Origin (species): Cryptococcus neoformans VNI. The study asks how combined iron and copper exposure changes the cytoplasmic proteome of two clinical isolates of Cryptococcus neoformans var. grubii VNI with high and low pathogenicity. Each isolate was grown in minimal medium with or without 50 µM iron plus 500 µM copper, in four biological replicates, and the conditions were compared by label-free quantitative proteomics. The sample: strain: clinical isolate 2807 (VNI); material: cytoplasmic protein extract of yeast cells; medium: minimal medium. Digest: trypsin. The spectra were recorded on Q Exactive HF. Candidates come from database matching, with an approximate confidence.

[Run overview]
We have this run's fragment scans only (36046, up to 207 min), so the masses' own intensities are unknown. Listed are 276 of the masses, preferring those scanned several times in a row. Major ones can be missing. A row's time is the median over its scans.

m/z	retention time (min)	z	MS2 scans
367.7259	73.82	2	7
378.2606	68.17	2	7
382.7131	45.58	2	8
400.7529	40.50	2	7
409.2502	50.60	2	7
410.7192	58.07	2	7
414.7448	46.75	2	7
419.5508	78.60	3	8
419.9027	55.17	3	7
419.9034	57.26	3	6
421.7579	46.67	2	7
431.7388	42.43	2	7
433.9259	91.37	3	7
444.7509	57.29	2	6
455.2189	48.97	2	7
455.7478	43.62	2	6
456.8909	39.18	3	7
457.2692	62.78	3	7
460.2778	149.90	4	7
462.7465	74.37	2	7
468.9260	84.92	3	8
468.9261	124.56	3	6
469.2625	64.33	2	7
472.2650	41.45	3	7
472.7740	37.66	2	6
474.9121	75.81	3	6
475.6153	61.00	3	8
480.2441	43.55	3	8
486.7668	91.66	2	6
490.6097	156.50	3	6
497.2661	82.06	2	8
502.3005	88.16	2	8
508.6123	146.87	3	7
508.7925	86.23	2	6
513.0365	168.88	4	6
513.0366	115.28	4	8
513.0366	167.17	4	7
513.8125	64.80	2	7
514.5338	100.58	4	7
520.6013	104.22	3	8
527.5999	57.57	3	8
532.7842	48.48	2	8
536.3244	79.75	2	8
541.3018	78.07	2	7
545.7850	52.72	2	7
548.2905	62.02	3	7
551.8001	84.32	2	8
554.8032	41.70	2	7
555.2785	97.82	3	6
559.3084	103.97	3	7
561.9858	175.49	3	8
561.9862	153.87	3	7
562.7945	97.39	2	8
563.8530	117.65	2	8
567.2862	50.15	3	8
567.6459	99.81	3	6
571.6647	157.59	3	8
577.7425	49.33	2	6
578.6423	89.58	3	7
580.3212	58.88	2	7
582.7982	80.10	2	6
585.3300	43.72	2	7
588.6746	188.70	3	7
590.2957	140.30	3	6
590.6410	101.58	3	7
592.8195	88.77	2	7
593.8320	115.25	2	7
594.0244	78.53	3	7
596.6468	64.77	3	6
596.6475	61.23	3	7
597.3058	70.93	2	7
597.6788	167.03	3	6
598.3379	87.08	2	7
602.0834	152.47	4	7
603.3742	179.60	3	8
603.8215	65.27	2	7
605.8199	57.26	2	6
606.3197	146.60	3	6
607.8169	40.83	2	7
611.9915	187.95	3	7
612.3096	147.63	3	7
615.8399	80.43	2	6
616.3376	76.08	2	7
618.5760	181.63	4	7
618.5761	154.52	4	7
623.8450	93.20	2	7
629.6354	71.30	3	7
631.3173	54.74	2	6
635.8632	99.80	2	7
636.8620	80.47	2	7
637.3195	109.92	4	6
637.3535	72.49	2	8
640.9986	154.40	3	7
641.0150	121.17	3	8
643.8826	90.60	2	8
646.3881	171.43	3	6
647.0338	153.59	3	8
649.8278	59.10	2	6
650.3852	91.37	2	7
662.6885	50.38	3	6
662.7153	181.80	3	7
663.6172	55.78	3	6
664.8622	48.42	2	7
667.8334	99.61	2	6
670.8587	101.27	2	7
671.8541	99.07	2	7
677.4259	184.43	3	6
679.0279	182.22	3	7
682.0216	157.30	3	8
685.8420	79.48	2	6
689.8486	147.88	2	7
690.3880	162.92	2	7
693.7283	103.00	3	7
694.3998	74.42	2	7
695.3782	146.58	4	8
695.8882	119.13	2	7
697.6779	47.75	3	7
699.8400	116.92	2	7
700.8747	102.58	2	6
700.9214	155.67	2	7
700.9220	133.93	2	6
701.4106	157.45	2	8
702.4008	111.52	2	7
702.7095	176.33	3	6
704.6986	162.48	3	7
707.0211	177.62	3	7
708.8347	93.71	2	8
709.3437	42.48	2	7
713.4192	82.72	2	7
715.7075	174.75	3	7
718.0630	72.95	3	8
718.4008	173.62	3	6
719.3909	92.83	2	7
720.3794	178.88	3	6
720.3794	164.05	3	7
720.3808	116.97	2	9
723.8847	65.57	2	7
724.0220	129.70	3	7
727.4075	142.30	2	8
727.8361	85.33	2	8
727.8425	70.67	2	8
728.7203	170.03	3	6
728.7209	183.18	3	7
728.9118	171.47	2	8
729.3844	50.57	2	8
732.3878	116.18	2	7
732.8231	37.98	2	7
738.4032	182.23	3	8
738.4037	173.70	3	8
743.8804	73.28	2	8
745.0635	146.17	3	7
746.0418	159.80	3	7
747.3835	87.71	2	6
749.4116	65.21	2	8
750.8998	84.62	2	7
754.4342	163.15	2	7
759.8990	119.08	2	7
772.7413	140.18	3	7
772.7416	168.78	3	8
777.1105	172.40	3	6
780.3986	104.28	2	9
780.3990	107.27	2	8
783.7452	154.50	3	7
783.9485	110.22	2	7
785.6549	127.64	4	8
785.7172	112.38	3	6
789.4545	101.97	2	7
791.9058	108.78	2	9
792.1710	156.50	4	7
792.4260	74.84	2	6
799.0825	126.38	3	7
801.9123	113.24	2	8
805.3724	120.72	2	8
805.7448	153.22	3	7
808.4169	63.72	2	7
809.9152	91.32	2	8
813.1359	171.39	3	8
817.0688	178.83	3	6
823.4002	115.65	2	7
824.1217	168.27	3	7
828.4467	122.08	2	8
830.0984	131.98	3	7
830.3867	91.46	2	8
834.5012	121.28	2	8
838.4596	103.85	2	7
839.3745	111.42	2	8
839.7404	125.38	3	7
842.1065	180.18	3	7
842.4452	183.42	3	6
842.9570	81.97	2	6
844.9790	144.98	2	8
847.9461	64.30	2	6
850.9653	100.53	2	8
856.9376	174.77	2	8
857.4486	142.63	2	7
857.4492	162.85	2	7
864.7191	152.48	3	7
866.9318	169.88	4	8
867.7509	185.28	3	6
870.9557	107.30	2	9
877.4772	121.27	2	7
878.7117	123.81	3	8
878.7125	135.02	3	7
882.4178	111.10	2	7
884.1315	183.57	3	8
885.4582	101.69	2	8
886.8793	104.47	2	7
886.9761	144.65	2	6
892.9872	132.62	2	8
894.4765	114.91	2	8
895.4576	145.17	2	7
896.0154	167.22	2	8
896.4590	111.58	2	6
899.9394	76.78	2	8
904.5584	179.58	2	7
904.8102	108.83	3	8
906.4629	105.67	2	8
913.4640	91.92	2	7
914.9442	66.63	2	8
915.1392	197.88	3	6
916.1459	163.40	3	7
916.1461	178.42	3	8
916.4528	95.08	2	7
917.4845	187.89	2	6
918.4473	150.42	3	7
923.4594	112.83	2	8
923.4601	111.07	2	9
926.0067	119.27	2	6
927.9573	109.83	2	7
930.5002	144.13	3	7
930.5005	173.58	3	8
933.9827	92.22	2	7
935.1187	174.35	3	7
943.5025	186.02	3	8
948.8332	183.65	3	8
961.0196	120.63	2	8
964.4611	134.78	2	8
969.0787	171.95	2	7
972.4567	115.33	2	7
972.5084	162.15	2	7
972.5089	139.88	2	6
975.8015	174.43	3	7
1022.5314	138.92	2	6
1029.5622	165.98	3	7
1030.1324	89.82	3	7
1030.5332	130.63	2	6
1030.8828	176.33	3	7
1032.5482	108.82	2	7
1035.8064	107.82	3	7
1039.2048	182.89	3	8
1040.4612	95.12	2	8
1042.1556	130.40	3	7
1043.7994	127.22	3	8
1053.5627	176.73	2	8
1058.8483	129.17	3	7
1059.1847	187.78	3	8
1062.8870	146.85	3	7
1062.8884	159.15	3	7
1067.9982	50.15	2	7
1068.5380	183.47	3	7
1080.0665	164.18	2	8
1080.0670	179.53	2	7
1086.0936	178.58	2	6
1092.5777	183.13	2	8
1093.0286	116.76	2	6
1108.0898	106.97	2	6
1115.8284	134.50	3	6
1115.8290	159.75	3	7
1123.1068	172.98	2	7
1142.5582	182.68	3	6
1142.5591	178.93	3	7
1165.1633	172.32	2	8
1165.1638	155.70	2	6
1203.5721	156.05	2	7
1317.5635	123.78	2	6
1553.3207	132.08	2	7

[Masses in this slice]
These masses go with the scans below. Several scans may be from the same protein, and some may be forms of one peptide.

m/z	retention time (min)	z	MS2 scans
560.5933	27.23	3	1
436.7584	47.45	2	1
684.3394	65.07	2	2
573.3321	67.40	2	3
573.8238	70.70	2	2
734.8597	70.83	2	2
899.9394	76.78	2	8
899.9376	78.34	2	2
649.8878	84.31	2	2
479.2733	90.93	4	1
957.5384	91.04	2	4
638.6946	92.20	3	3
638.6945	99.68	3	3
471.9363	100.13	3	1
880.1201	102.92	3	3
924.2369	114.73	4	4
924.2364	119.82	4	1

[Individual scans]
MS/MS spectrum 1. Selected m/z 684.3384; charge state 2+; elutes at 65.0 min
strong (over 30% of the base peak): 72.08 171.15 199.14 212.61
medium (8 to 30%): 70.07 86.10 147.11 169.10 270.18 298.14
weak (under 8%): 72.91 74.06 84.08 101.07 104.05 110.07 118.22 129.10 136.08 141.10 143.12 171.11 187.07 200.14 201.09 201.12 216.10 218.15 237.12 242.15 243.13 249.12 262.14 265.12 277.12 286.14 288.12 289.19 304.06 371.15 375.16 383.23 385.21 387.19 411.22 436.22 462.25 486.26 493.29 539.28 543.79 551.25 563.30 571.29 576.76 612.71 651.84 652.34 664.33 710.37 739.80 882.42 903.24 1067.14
Call: VVADTGDFTSIDK, probability 99%
Explained peaks: 171.15 is a2+, 199.14 is b2+, 72.08 is Imm-V, 86.10 is Imm-L/I, 270.18 is b3+, 147.11 is y1+, 143.12 is internal VA-CO, 262.14 is y2+, 129.10 is y1-H2O+, 171.11 is internal VA, 486.26 is b5+, 462.25 is y4+, 187.07 is internal AD, 882.42 is y8+, 249.12 is internal FT, 84.08 is Imm-K-NH3, 385.21 is b4+, 74.06 is Imm-T, 563.30 is y5+, 286.14 is internal VAD, 387.19 is internal VADT, 710.37 is y6+, 288.12 is internal ADT, 201.12 is internal SI

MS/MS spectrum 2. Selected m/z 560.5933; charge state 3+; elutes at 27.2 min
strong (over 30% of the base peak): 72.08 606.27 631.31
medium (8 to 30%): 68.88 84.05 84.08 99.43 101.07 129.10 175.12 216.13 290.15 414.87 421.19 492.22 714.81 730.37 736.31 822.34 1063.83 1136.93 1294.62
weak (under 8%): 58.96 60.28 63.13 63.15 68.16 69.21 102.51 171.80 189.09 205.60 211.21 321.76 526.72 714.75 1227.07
Call: SKGGSVDVQSENAMDR, probability 99%
Explained peaks: 72.08 is Imm-V, 631.31 is b7+, 606.27 is y5+, 421.19 is y3+, 101.07 is Imm-Q, 175.12 is y1+, 84.05 is Imm-E-H2O, 730.37 is b8+, 216.13 is b2+, 290.15 is y2+, 822.34 is y7+, 492.22 is y4+, 84.08 is Imm-K-NH3

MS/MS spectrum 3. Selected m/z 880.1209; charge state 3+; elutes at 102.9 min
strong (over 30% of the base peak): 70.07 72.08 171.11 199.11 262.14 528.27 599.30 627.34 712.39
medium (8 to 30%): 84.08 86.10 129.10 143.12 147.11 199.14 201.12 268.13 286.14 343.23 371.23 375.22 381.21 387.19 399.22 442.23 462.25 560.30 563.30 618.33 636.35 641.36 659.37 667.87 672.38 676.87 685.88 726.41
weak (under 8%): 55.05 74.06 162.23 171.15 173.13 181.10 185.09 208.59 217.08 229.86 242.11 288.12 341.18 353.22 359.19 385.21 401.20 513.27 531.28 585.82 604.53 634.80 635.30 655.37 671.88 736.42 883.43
Against scan 1, this peptide measures about 1270.68 Da heavier. The peaks in common include that scan's y1+, y2+, y4+ and y5+.
Call: PTSLEALKATGTTVVADTGDFTSIDK, probability 99%
Explained peaks: 72.08 is Imm-V, 70.07 is Imm-P, 171.11 is a2+, 199.11 is b2+, 262.14 is y2+, 712.39 is b7+, 599.30 is b6+, 627.34 is b13-H2O++, 528.27 is b5+, 286.14 is b3+, 129.10 is y1-H2O+, 676.87 is b14-H2O++, 462.25 is y4+, 685.88 is b14++, 399.22 is b4+, 201.12 is internal SL, 86.10 is Imm-L/I, 147.11 is y1+, 375.22 is y3+, 563.30 is y5+, 636.35 is b13++, 199.14 is internal VV, 268.13 is b3-H2O+, 371.23 is a4+, 381.21 is b4-H2O+, 726.41 is b15-H2O++, 84.08 is Imm-K-NH3, 387.19 is internal VADT, 171.15 is internal VV-CO, 74.06 is y1++, 635.30 is y12++ isotope, 217.08 is internal DT, 181.10 is b2-H2O+, 385.21 is internal VVAD, 288.12 is internal ADT, 359.19 is internal GTTV, 634.80 is y12++, 585.82 is b12++, 401.20 is internal SLEA, 173.13 is internal SL-CO

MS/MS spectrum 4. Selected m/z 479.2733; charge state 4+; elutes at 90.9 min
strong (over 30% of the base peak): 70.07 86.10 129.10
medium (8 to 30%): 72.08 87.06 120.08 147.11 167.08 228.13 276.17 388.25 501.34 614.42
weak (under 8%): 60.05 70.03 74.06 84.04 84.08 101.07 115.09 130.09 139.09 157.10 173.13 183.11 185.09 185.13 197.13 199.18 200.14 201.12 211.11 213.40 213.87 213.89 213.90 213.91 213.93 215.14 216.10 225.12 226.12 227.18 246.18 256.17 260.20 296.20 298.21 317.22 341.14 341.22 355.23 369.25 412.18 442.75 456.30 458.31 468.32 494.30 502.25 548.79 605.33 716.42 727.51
Call: FKPQDATTNPSLILAAVK, probability 99%
Explained peaks: 86.10 is Imm-L/I, 70.07 is Imm-P, 129.10 is y1-H2O+, 501.34 is y5+, 614.42 is y6+, 120.08 is Imm-F, 147.11 is y1+, 87.06 is Imm-N, 388.25 is y4+, 72.08 is Imm-V, 276.17 is b2+, 167.08 is internal PS-H2O, 199.18 is internal LI-CO, 727.51 is y7+, 74.06 is y1++, 84.08 is Imm-K-NH3, 157.10 is internal PS-CO, 185.09 is internal PS, 341.14 is internal PQD, 60.05 is Imm-S, 317.22 is y3+, 227.18 is internal LI, 246.18 is y2+, 130.09 is y1-NH3+, 456.30 is y9++, 183.11 is internal SL-H2O, 84.04 is Imm-Q-NH3, 216.10 is internal TN, 369.25 is internal ILAA, 502.25 is b9++, 201.12 is internal SL, 355.23 is internal LAAV, 226.12 is internal PQ, 173.13 is internal SL-CO, 256.17 is internal LAA, 185.13 is internal LA, 412.18 is internal PQDA, 298.21 is internal ILA, 101.07 is Imm-Q

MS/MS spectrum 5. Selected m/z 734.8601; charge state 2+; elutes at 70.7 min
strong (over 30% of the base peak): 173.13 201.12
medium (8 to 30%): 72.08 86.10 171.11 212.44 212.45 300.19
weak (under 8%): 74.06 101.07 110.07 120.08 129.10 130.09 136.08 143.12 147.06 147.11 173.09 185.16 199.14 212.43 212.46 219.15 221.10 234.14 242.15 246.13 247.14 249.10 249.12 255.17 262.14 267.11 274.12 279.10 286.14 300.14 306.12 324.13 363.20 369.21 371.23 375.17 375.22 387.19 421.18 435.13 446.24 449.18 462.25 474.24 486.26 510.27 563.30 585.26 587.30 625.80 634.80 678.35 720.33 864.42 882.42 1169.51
Relative to scan 1, the neutral mass is about 101.04 Da heavier. The peaks in common include scan 1's y1+, y2+, y4+, y5+ and y8+. Moved by the same mass: that scan's b2+ to 300.19 (b3+ here), b3+ to 371.23 (b4+ here), b4+ to 486.26 (b5+ here), b5+ to 587.30 (b6+ here).
Call: TVVADTGDFTSIDK, probability 99%
Explained peaks: 201.12 is b2+, 173.13 is a2+, 300.19 is b3+, 72.08 is Imm-V, 86.10 is Imm-L/I, 171.11 is internal VA, 286.14 is internal VAD, 143.12 is internal VA-CO, 634.80 is y12++, 147.11 is y1+, 371.23 is b4+, 262.14 is y2+, 120.08 is Imm-F, 129.10 is y1-H2O+, 462.25 is y4+, 74.06 is a1+, 587.30 is b6+, 563.30 is y5+, 486.26 is b5+, 199.14 is internal VV, 375.22 is y3+, 882.42 is y8+, 625.80 is y12-H2O++, 249.12 is internal FT, 387.19 is internal VADT, 130.09 is y1-NH3+

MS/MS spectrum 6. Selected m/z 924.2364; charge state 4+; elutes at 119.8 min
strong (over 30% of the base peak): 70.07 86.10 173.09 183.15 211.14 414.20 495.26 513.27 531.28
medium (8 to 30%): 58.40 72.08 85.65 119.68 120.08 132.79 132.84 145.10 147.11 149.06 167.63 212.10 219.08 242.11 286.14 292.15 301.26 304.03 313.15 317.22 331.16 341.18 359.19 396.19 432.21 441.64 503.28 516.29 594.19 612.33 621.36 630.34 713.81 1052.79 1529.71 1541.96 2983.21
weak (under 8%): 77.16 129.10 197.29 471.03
Call: ATGTTVVADTGDFTSIDKFKPQDATTNPSLILAAVK, probability 60%
Explained peaks: 70.07 is Imm-P, 513.27 is b6-H2O+, 531.28 is b6+, 86.10 is Imm-L/I, 414.20 is b5-H2O+, 173.09 is b2+, 331.16 is b4+, 145.10 is a2+, 432.21 is b5+, 286.14 is internal VAD, 612.33 is b7-H2O+, 147.11 is y1+, 313.15 is b4-H2O+, 212.10 is b3-H2O+, 72.08 is Imm-V, 630.34 is b7+, 503.28 is a6+, 317.22 is y3+, 359.19 is internal GTTV, 120.08 is Imm-F, 129.10 is y1-H2O+

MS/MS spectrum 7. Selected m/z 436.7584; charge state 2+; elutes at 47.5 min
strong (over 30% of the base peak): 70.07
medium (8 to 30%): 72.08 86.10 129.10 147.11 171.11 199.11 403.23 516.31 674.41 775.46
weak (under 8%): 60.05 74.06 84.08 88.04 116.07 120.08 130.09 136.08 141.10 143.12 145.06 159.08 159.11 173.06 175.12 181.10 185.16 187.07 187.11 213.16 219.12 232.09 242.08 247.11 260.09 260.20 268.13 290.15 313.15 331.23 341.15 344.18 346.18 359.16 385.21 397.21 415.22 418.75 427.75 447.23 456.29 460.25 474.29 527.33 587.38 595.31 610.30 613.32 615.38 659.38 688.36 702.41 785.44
Call: PTSLE(+14.02)ALK, probability 90%
Explained peaks: 70.07 is Imm-P, 171.11 is a2+, 86.10 is Imm-L/I, 674.41 is y6+, 199.11 is b2+, 147.11 is y1+, 129.10 is y1-H2O+, 775.46 is y7+, 130.09 is y1-NH3+, 84.08 is Imm-K-NH3, 260.20 is y2+, 331.23 is y3+, 415.22 is internal SLE(+14.02)A, 613.32 is b6+, 181.10 is b2-H2O+, 474.29 is y4+, 587.38 is y5+, 268.13 is b3-H2O+, 60.05 is Imm-S, 427.75 is parent-H2O++, 74.06 is Imm-T, 344.18 is internal SLE(+14.02), 595.31 is b6-H2O+

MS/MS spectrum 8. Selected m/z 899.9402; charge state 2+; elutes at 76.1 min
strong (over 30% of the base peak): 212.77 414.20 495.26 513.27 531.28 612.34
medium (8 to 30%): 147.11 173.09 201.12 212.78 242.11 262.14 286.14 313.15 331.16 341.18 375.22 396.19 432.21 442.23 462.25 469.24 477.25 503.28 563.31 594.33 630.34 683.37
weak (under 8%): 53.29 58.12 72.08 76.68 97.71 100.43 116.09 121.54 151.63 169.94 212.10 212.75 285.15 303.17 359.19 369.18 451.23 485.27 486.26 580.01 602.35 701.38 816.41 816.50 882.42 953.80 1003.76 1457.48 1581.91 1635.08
Compared with scan 5, the neutral mass is about 330.16 Da heavier. Shared peaks include that scan's y1+, y2+, y3+, y4+, y5+ and y8+. Moved by the same mass: that scan's b2+ to 531.28 (b6+ here), b3+ to 630.34 (b7+ here), b4+ to 701.38 (b8+ here), b5+ to 816.41 (b9+ here).
Call: ATGTTVVADTGDFTSIDK, probability 99%
Explained peaks: 513.27 is b6-H2O+, 531.28 is b6+, 414.20 is b5-H2O+, 612.34 is b7-H2O+, 331.16 is b4+, 262.14 is y2+, 462.25 is y4+, 630.34 is b7+, 683.37 is b8-H2O+, 313.15 is b4-H2O+, 503.28 is a6+, 563.31 is y5+, 173.09 is b2+, 375.22 is y3+, 147.11 is y1+, 201.12 is internal TV, 432.21 is b5+, 286.14 is internal VAD, 359.19 is internal GTTV, 303.17 is a4+, 816.41 is b9+, 701.38 is b8+, 602.35 is a7+, 882.42 is y8+, 72.08 is Imm-V, 212.10 is b3-H2O+

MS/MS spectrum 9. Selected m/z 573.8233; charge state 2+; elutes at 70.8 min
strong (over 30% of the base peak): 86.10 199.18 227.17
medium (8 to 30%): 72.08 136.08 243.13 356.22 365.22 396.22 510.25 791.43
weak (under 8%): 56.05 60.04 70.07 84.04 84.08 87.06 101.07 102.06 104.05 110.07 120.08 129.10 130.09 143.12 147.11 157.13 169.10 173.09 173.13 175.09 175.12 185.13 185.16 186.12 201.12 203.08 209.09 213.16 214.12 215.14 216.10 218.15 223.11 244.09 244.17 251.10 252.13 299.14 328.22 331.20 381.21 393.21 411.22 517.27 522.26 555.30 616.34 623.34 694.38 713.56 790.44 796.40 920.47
Call: LLEPAIQ(+0.98)YAK, probability 99%
Explained peaks: 199.18 is a2+, 227.17 is b2+, 86.10 is Imm-L/I, 791.43 is y7+, 356.22 is b3+, 510.25 is y4+, 243.13 is internal LE, 396.22 is y7++, 136.08 is Imm-Y, 381.21 is y3+, 70.07 is Imm-P, 147.11 is y1+, 129.10 is y1-H2O+, 102.06 is Imm-E, 218.15 is y2+, 920.47 is y8+, 694.38 is y6+, 157.13 is internal AI-CO, 215.14 is internal LE-CO, 623.34 is y5+, 201.12 is y2-NH3+, 185.13 is internal AI, 130.09 is y1-NH3+, 84.04 is Imm-E-H2O, 328.22 is a3+, 84.08 is Imm-K-NH3, 169.10 is internal PA, 411.22 is internal LEPA

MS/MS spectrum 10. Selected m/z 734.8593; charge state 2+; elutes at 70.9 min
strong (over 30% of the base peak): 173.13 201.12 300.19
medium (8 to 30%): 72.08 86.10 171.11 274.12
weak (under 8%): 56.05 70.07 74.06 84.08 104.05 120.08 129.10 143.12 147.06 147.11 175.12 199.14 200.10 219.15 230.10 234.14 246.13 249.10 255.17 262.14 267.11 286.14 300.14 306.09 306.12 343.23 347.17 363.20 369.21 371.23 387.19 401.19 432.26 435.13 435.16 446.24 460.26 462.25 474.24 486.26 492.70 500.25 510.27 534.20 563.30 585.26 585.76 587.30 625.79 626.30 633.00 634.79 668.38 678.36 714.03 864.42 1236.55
Same precursor as scan 5 and at about the same time. Shared peaks include scan 5's b3+, b4+, b5+, b6+, y1+, y2+, y4+ and y5+.
Call: TVVADTGDFTSIDK, probability 99%
Explained peaks: 201.12 is b2+, 173.13 is a2+, 300.19 is b3+, 72.08 is Imm-V, 171.11 is internal VA, 86.10 is Imm-L/I, 371.23 is b4+, 143.12 is internal VA-CO, 286.14 is internal VAD, 120.08 is Imm-F, 462.25 is y4+, 129.10 is y1-H2O+, 147.11 is y1+, 74.06 is a1+, 563.30 is y5+, 262.14 is y2+, 486.26 is b5+, 626.30 is y12-H2O++ isotope, 387.19 is internal VADT, 625.79 is y12-H2O++, 199.14 is internal VV, 343.23 is a4+, 587.30 is b6+, 84.08 is Imm-K-NH3

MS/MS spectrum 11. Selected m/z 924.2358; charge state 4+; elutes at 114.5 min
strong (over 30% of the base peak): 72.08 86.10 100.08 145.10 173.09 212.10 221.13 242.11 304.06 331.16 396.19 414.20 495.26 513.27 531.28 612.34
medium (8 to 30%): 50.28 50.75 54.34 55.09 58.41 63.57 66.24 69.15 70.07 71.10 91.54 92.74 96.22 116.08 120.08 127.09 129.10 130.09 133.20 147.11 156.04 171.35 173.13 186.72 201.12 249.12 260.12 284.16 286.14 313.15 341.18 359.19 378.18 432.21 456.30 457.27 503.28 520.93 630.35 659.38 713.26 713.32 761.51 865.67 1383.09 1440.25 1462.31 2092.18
Relative to scan 8, this peptide measures about 1895.05 Da heavier. Shared peaks include scan 8's b2+, b4+, b5+, b6+, b7+ and y1+.
Call: ATGTTVVADTGDFTSIDKFKPQDATTNPSLILAAVK, probability 60%
Explained peaks: 513.27 is b6-H2O+, 173.09 is b2+, 414.20 is b5-H2O+, 331.16 is b4+, 531.28 is b6+, 145.10 is a2+, 212.10 is b3-H2O+, 72.08 is Imm-V, 612.34 is b7-H2O+, 86.10 is Imm-L/I, 221.13 is internal FT-CO, 242.11 is internal TGT-H2O, 313.15 is b4-H2O+, 249.12 is internal FT, 432.21 is b5+, 286.14 is internal VAD, 147.11 is y1+, 630.35 is b7+, 359.19 is internal GTTV, 129.10 is y1-H2O+, 173.13 is internal TV-CO, 260.12 is internal TGT, 120.08 is Imm-F, 70.07 is Imm-P, 201.12 is internal TV, 503.28 is a6+, 456.30 is y9++, 130.09 is y1-NH3+

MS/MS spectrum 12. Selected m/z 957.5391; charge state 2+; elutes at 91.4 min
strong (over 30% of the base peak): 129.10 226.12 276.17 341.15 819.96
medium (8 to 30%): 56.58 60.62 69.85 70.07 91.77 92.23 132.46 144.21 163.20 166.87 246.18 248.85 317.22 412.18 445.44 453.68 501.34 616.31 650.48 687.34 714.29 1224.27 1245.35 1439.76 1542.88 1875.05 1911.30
Same neutral mass as scan 4, at another charge and at about the same time. The peaks in common include scan 4's b2+, y2+, y3+ and y5+.
Call: FKPQDATTNPSLILAAVK, probability 90%
Explained peaks: 129.10 is y1-H2O+, 819.96 is y16++, 276.17 is b2+, 341.15 is internal PQD, 317.22 is y3+, 70.07 is Imm-P, 687.34 is b6+, 246.18 is y2+, 501.34 is y5+, 412.18 is internal PQDA, 616.31 is b5+

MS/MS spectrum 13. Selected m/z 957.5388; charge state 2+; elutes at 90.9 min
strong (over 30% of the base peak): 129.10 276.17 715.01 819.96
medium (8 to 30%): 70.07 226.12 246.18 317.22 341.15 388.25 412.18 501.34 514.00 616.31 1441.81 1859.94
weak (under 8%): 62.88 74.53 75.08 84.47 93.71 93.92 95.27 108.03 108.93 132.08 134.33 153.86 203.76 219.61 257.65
Same precursor as scan 12 and at about the same time. Recurring here: scan 12's b2+, b5+, y2+, y3+, y5+ and y16++.
Call: FKPQDATTNPSLILAAVK, probability 90%
Explained peaks: 129.10 is y1-H2O+, 819.96 is y16++, 276.17 is b2+, 341.15 is internal PQD, 388.25 is y4+, 317.22 is y3+, 246.18 is y2+, 616.31 is b5+, 412.18 is internal PQDA, 70.07 is Imm-P, 501.34 is y5+

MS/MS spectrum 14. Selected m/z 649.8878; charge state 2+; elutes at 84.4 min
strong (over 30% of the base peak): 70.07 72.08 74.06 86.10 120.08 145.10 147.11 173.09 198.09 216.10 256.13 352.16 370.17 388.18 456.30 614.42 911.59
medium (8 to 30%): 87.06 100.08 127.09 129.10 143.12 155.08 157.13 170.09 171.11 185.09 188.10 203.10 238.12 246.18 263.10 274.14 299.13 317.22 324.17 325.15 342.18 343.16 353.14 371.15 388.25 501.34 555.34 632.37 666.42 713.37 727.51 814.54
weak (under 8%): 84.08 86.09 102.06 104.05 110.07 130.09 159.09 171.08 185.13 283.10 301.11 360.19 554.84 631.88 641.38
Against scan 13, the neutral mass is about 615.30 Da lighter. Shared peaks include that scan's y2+, y3+, y4+ and y5+.
Call: ATTNPSLILAAVK, probability 99%
Explained peaks: 173.09 is b2+, 216.10 is internal TN, 256.13 is b3-H2O+, 86.10 is Imm-L/I, 911.59 is y9+, 72.08 is Imm-V, 370.17 is b4-H2O+, 74.06 is Imm-T, 456.30 is y9++, 145.10 is a2+, 388.18 is b4+, 147.11 is y1+, 614.42 is y6+, 70.07 is Imm-P, 198.09 is internal TN-H2O, 501.34 is y5+, 388.25 is y4+, 317.22 is y3+, 246.18 is y2+, 129.10 is y1-H2O+, 143.12 is internal AV-CO, 727.51 is y7+, 188.10 is internal TN-CO, 185.09 is internal PS, 299.13 is internal NPS, 155.08 is b2-H2O+, 814.54 is y8+, 157.13 is internal LA-CO, 274.14 is b3+, 203.10 is internal TT, 87.06 is Imm-N, 171.11 is internal AV, 371.15 is b4-NH3+, 84.08 is Imm-K-NH3, 185.13 is internal LA, 130.09 is y1-NH3+, 554.84 is y11-H2O++, 360.19 is a4+, 641.38 is parent-NH3++

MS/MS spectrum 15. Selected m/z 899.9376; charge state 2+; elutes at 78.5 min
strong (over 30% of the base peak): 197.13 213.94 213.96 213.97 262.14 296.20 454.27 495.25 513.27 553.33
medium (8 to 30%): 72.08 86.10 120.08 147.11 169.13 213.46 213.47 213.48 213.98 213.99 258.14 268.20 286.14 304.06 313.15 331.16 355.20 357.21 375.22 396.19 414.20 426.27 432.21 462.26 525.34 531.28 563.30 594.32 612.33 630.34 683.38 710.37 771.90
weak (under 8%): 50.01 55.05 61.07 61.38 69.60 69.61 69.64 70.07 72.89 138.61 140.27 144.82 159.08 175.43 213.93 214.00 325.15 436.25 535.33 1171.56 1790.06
Same precursor as scan 8, but 2 min later. Shared peaks include that scan's b5+, b6+, b7+, y1+, y2+, y3+, y4+ and y5+.
Call: ATGTTVVADTGDFTSIDK, probability 99%
Explained peaks: 513.27 is b6-H2O+, 262.14 is y2+, 414.20 is b5-H2O+, 72.08 is Imm-V, 531.28 is b6+, 612.33 is b7-H2O+, 147.11 is y1+, 357.21 is y3-H2O+, 331.16 is b4+, 313.15 is b4-H2O+, 286.14 is internal VAD, 375.22 is y3+, 86.10 is Imm-L/I, 432.21 is b5+, 630.34 is b7+, 563.30 is y5+, 683.38 is b8-H2O+, 710.37 is y6+, 462.26 is y4+, 120.08 is Imm-F
Likely interfering peptide: TGVPVVPGTPGPVESYDK/2 at m/z 899.96, with 159.08 is b2+, 258.14 is b3+, 355.20 is b4+, 454.27 is b5+, 553.33 is b6+

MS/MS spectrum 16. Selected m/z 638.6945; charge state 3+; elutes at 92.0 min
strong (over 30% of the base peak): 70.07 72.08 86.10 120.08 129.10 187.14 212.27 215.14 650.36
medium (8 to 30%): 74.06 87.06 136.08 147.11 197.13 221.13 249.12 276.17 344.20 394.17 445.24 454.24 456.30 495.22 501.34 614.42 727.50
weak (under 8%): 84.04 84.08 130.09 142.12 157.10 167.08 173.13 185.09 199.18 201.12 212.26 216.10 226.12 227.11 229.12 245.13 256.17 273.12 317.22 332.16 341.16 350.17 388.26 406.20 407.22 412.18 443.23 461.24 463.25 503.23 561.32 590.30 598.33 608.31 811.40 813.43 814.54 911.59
The same neutral mass as scan 13, in a different charge state. The peaks in common include scan 13's b2+, y3+, y4+ and y5+.
Call: FKPQDATTNPSLILAAVK, probability 99%
Explained peaks: 86.10 is Imm-L/I, 129.10 is y1-H2O+, 70.07 is Imm-P, 120.08 is Imm-F, 72.08 is Imm-V, 276.17 is b2+, 614.42 is y6+, 456.30 is y9++, 501.34 is y5+, 87.06 is Imm-N, 74.06 is y1++, 147.11 is y1+, 727.50 is y7+, 185.09 is internal PS, 388.26 is y4+, 814.54 is y8+, 226.12 is internal PQ, 911.59 is y9+, 201.12 is internal SL, 84.08 is Imm-K-NH3, 317.22 is y3+, 130.09 is y1-NH3+, 216.10 is internal TN, 167.08 is internal PS-H2O, 84.04 is Imm-Q-NH3, 173.13 is internal SL-CO, 157.10 is internal PS-CO, 256.17 is internal LAA, 412.18 is internal PQDA

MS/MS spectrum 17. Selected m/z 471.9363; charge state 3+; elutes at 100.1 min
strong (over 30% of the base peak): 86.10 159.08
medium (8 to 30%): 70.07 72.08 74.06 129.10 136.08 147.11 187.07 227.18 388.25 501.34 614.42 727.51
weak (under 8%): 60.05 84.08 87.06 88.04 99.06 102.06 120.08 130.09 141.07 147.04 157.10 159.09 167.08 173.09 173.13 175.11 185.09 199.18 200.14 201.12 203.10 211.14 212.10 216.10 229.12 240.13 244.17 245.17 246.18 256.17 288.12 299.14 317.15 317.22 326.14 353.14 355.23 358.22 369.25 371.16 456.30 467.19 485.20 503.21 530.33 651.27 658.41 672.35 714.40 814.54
Compared with scan 14, the neutral mass is about 115.03 Da heavier. Recurring here: scan 14's y2+, y3+, y4+, y5+, y6+, y7+, y8+ and y9++. Shifted by that mass: that scan's b2+ to 288.12 (b3+ here), b4+ to 503.21 (b5+ here).
Call: DATTNPSLILAAVK, probability 99%
Explained peaks: 86.10 is Imm-L/I, 159.08 is a2+, 70.07 is Imm-P, 501.34 is y5+, 72.08 is Imm-V, 187.07 is b2+, 614.42 is y6+, 388.25 is y4+, 727.51 is y7+, 147.11 is y1+, 74.06 is y1++, 129.10 is y1-H2O+, 227.18 is internal LI, 485.20 is b5-H2O+, 199.18 is internal LI-CO, 87.06 is Imm-N, 246.18 is y2+, 317.22 is y3+, 60.05 is Imm-S, 185.09 is internal PS, 88.04 is a1+, 503.21 is b5+, 288.12 is b3+, 130.09 is y1-NH3+, 355.23 is internal LAAV, 203.10 is internal TT, 317.15 is internal TTN, 84.08 is Imm-K-NH3, 175.11 is internal TT-CO, 369.25 is internal ILAA, 256.17 is internal LAA, 216.10 is internal TN, 201.12 is internal SL, 173.13 is internal SL-CO, 157.10 is internal PS-CO, 173.09 is internal AT, 814.54 is y8+, 371.16 is b4-H2O+, 299.14 is internal NPS, 212.10 is internal NP, 456.30 is y9++, 167.08 is internal PS-H2O

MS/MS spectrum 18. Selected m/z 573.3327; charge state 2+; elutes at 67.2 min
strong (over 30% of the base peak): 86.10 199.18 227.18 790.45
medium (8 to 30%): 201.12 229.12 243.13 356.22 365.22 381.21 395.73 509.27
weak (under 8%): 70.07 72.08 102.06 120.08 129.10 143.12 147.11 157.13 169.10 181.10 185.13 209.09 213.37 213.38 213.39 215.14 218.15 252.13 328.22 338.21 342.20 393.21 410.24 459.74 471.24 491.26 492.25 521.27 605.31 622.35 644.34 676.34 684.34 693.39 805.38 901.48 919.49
Compared with scan 9, the neutral mass is about 0.98 Da lighter. The peaks in common include that scan's b2+, b3+, y1+, y2+ and y3+. Shifted by that mass, divided by the ion's charge: that scan's y4+ to 509.27, y5+ to 622.35, y6+ to 693.39, y7+ to 790.45, y7++ to 395.73.
Call: LLEPAIQYAK, probability 99%
Explained peaks: 227.18 is b2+, 199.18 is a2+, 86.10 is Imm-L/I, 790.45 is y7+, 356.22 is b3+, 509.27 is y4+, 395.73 is y7++, 243.13 is internal LE, 201.12 is y2-NH3+, 381.21 is y3+, 147.11 is y1+, 157.13 is internal AI-CO, 919.49 is y8+, 693.39 is y6+, 218.15 is y2+, 215.14 is internal LE-CO, 622.35 is y5+, 328.22 is a3+, 410.24 is internal PAIQ, 102.06 is Imm-E, 644.34 is internal PAIQYA, 492.25 is y4-NH3+, 70.07 is Imm-P, 129.10 is y1-H2O+, 338.21 is b3-H2O+, 185.13 is internal AI, 169.10 is internal PA, 901.48 is y8-H2O+, 491.26 is y4-H2O+
Likely interfering peptide: DIIEAGAC(+57.02)GLK/2 at m/z 573.79, with 229.12 is b2+, 342.20 is b3+, 471.24 is b4+, 605.31 is y6+, 676.34 is y7+, 805.38 is y8+

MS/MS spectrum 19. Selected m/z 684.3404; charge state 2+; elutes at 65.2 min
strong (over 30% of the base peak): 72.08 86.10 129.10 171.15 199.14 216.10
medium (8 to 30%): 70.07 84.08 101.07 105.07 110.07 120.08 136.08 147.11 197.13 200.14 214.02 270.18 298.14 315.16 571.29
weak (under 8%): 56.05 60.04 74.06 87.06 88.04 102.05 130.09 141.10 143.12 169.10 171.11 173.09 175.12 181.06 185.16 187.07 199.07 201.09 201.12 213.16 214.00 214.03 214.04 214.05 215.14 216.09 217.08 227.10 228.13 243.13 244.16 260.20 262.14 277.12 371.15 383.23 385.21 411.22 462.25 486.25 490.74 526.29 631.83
The same precursor as scan 1 and at about the same time. The peaks in common include scan 1's b2+, b3+, b4+, b5+, y1+, y2+ and y4+.
Call: VVADTGDFTSIDK, probability 99%
Explained peaks: 171.15 is a2+, 199.14 is b2+, 72.08 is Imm-V, 86.10 is Imm-L/I, 129.10 is y1-H2O+, 147.11 is y1+, 84.08 is Imm-K-NH3, 270.18 is b3+, 120.08 is Imm-F, 171.11 is internal VA, 60.04 is Imm-S, 201.12 is internal SI, 130.09 is y1-NH3+, 74.06 is Imm-T, 262.14 is y2+, 143.12 is internal VA-CO, 187.07 is internal AD, 385.21 is b4+, 199.07 is internal DT-H2O, 88.04 is Imm-D, 486.25 is b5+, 217.08 is internal DT, 462.25 is y4+

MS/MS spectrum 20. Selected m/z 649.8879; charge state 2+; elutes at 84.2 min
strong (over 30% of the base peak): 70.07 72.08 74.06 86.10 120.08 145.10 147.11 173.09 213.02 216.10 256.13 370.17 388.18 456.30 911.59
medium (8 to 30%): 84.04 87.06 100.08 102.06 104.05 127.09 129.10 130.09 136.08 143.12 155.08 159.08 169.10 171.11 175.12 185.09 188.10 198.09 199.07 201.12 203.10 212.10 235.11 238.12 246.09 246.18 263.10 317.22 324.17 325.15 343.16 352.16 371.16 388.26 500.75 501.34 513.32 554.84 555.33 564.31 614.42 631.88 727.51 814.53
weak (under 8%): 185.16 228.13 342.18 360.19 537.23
The same precursor as scan 14 and at about the same time. The peaks in common include that scan's y3+, y4+, y5+, y6+, y7+, y8+, y9+ and y9++.
Call: ATTNPSLILAAVK, probability 99%
Explained peaks: 173.09 is b2+, 86.10 is Imm-L/I, 216.10 is internal TN, 256.13 is b3-H2O+, 72.08 is Imm-V, 70.07 is Imm-P, 370.17 is b4-H2O+, 74.06 is Imm-T, 456.30 is y9++, 911.59 is y9+, 147.11 is y1+, 145.10 is a2+, 388.18 is b4+, 614.42 is y6+, 501.34 is y5+, 388.26 is y4+, 198.09 is internal TN-H2O, 317.22 is y3+, 129.10 is y1-H2O+, 246.18 is y2+, 143.12 is internal AV-CO, 171.11 is internal AV, 155.08 is b2-H2O+, 188.10 is internal TN-CO, 87.06 is Imm-N, 201.12 is internal SL, 185.09 is internal PS, 554.84 is y11-H2O++, 814.53 is y8+, 212.10 is internal NP, 130.09 is y1-NH3+, 513.32 is y10++, 555.33 is y11-NH3++, 203.10 is internal TT, 727.51 is y7+, 371.16 is b4-NH3+, 360.19 is a4+

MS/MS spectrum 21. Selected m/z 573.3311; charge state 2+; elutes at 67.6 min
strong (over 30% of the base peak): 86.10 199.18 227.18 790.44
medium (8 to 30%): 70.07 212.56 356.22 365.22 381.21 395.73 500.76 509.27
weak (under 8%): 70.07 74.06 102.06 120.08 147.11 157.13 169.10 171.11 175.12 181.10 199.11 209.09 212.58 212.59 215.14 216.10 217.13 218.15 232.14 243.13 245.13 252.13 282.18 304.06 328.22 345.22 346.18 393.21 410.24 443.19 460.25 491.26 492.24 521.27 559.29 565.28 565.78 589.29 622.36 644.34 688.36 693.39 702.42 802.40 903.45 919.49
Same precursor as scan 18 and at about the same time. Shared peaks include that scan's y2+, y3+, y4+, y5+, y6+, y7+, y7++ and y8+.
Call: LLEPAIQYAK, probability 99%
Explained peaks: 199.18 is a2+, 227.18 is b2+, 86.10 is Imm-L/I, 790.44 is y7+, 356.22 is b3+, 509.27 is y4+, 70.07 is Imm-P, 395.73 is y7++, 381.21 is y3+, 243.13 is internal LE, 622.36 is y5+, 919.49 is y8+, 102.06 is Imm-E, 147.11 is y1+, 693.39 is y6+, 460.25 is y8++, 410.24 is internal PAIQ, 218.15 is y2+, 328.22 is a3+, 169.10 is internal PA, 492.24 is y4-NH3+, 491.26 is y4-H2O+, 282.18 is internal PAI, 215.14 is internal LE-CO, 644.34 is internal PAIQYA
Likely interfering peptide: FPTNVEDIGR/2 at m/z 574.29, with 175.12 is y1+, 232.14 is y2+, 245.13 is b2+, 345.22 is y3+, 346.18 is b3+, 559.29 is b5+, 589.29 is y5+, 688.36 is y6+, 802.40 is y7+, 903.45 is y8+

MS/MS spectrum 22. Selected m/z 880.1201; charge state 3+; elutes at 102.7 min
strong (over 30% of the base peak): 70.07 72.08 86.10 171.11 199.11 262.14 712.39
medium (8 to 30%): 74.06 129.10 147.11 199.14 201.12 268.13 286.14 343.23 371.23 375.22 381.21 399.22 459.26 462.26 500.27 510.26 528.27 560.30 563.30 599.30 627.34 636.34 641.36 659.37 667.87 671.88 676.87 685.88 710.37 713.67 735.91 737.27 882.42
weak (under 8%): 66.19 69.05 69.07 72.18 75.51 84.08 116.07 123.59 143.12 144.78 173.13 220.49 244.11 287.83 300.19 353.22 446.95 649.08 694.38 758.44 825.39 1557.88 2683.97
The same precursor as scan 3 and at about the same time. Shared peaks include scan 3's b13++, b14++, y1+, y1++, y2+, y3+, y4+ and y5+.
Call: PTSLEALKATGTTVVADTGDFTSIDK, probability 99%
Explained peaks: 72.08 is Imm-V, 70.07 is Imm-P, 199.11 is b2+, 86.10 is Imm-L/I, 712.39 is b7+, 171.11 is a2+, 262.14 is y2+, 147.11 is y1+, 676.87 is b14-H2O++, 462.26 is y4+, 528.27 is b5+, 627.34 is b13-H2O++, 599.30 is b6+, 129.10 is y1-H2O+, 286.14 is b3+, 201.12 is internal SL, 399.22 is b4+, 882.42 is y8+, 685.88 is b14++, 375.22 is y3+, 636.34 is b13++, 268.13 is b3-H2O+, 563.30 is y5+, 371.23 is a4+, 381.21 is b4-H2O+, 500.27 is a5+, 199.14 is internal VV, 74.06 is y1++, 510.26 is b5-H2O+, 710.37 is y6+, 694.38 is b7-H2O+, 300.19 is internal TVV, 173.13 is internal SL-CO, 84.08 is Imm-K-NH3

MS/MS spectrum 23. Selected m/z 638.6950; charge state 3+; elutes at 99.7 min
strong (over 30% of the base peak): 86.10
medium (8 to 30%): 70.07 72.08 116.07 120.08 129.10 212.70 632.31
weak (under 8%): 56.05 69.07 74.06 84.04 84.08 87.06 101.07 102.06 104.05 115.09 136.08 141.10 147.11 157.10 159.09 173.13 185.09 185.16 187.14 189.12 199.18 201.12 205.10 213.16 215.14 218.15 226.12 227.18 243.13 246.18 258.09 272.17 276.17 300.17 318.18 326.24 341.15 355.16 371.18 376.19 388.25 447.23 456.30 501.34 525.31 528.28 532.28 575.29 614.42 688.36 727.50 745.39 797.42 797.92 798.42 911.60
The same neutral mass as scan 13, in a different charge state, but 9 min later. Shared peaks include scan 13's b2+, y2+, y4+ and y5+.
Call: FKPQDATTNPSLILAAVK, probability 90%
Explained peaks: 86.10 is Imm-L/I, 129.10 is y1-H2O+, 70.07 is Imm-P, 72.08 is Imm-V, 120.08 is Imm-F, 456.30 is y9++, 276.17 is b2+, 147.11 is y1+, 227.18 is internal LI, 87.06 is Imm-N, 614.42 is y6+, 199.18 is internal LI-CO, 501.34 is y5+, 74.06 is y1++, 84.04 is Imm-Q-NH3, 226.12 is internal PQ, 727.50 is y7+, 84.08 is Imm-K-NH3, 185.09 is internal PS, 388.25 is y4+, 246.18 is y2+, 911.60 is y9+, 201.12 is internal SL, 157.10 is internal PS-CO, 173.13 is internal SL-CO, 341.15 is internal PQD, 101.07 is Imm-Q

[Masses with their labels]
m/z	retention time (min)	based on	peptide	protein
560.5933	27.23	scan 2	SKGGSVDVQSENAMDR	Transaldolase (J9VV89)
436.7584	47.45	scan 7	PTSLE(+14.02)ALK	Transaldolase (J9VV89)
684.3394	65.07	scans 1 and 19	VVADTGDFTSIDK	Transaldolase (J9VV89)
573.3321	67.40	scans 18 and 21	LLEPAIQYAK	Transaldolase (J9VV89)
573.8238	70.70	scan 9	LLEPAIQ(+0.98)YAK	Transaldolase (J9VV89)
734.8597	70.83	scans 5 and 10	TVVADTGDFTSIDK	Transaldolase (J9VV89)
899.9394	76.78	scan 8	ATGTTVVADTGDFTSIDK	Transaldolase (J9VV89)
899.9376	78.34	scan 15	ATGTTVVADTGDFTSIDK	Transaldolase (J9VV89)
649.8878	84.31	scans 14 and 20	ATTNPSLILAAVK	Transaldolase (J9VV89)
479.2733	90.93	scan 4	FKPQDATTNPSLILAAVK	Transaldolase (J9VV89)
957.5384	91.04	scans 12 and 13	FKPQDATTNPSLILAAVK	Transaldolase (J9VV89)
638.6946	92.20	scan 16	FKPQDATTNPSLILAAVK	Transaldolase (J9VV89)
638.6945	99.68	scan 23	FKPQDATTNPSLILAAVK	Transaldolase (J9VV89)
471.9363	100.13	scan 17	DATTNPSLILAAVK	Transaldolase (J9VV89)
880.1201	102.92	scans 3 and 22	PTSLEALKATGTTVVADTGDFTSIDK	Transaldolase (J9VV89)
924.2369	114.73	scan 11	ATGTTVVADTGDFTSIDKFKPQDATTNPSLILAAVK (uncertain)	Transaldolase (J9VV89), if the peptide is right
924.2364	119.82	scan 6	ATGTTVVADTGDFTSIDKFKPQDATTNPSLILAAVK (uncertain)	Transaldolase (J9VV89), if the peptide is right

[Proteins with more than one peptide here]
- Scans 1, 2, 3, 4, 5, 7, 8, 9, 10, 12, 13, 14, 15, 16, 17, 18, 19, 20, 21, 22 and 23: 10 peptides of Transaldolase (CNAG_01984, J9VV89). These scans cover residues 2-45 and 52-77 of its 323 residues. Scans 6 and 11 may belong here too.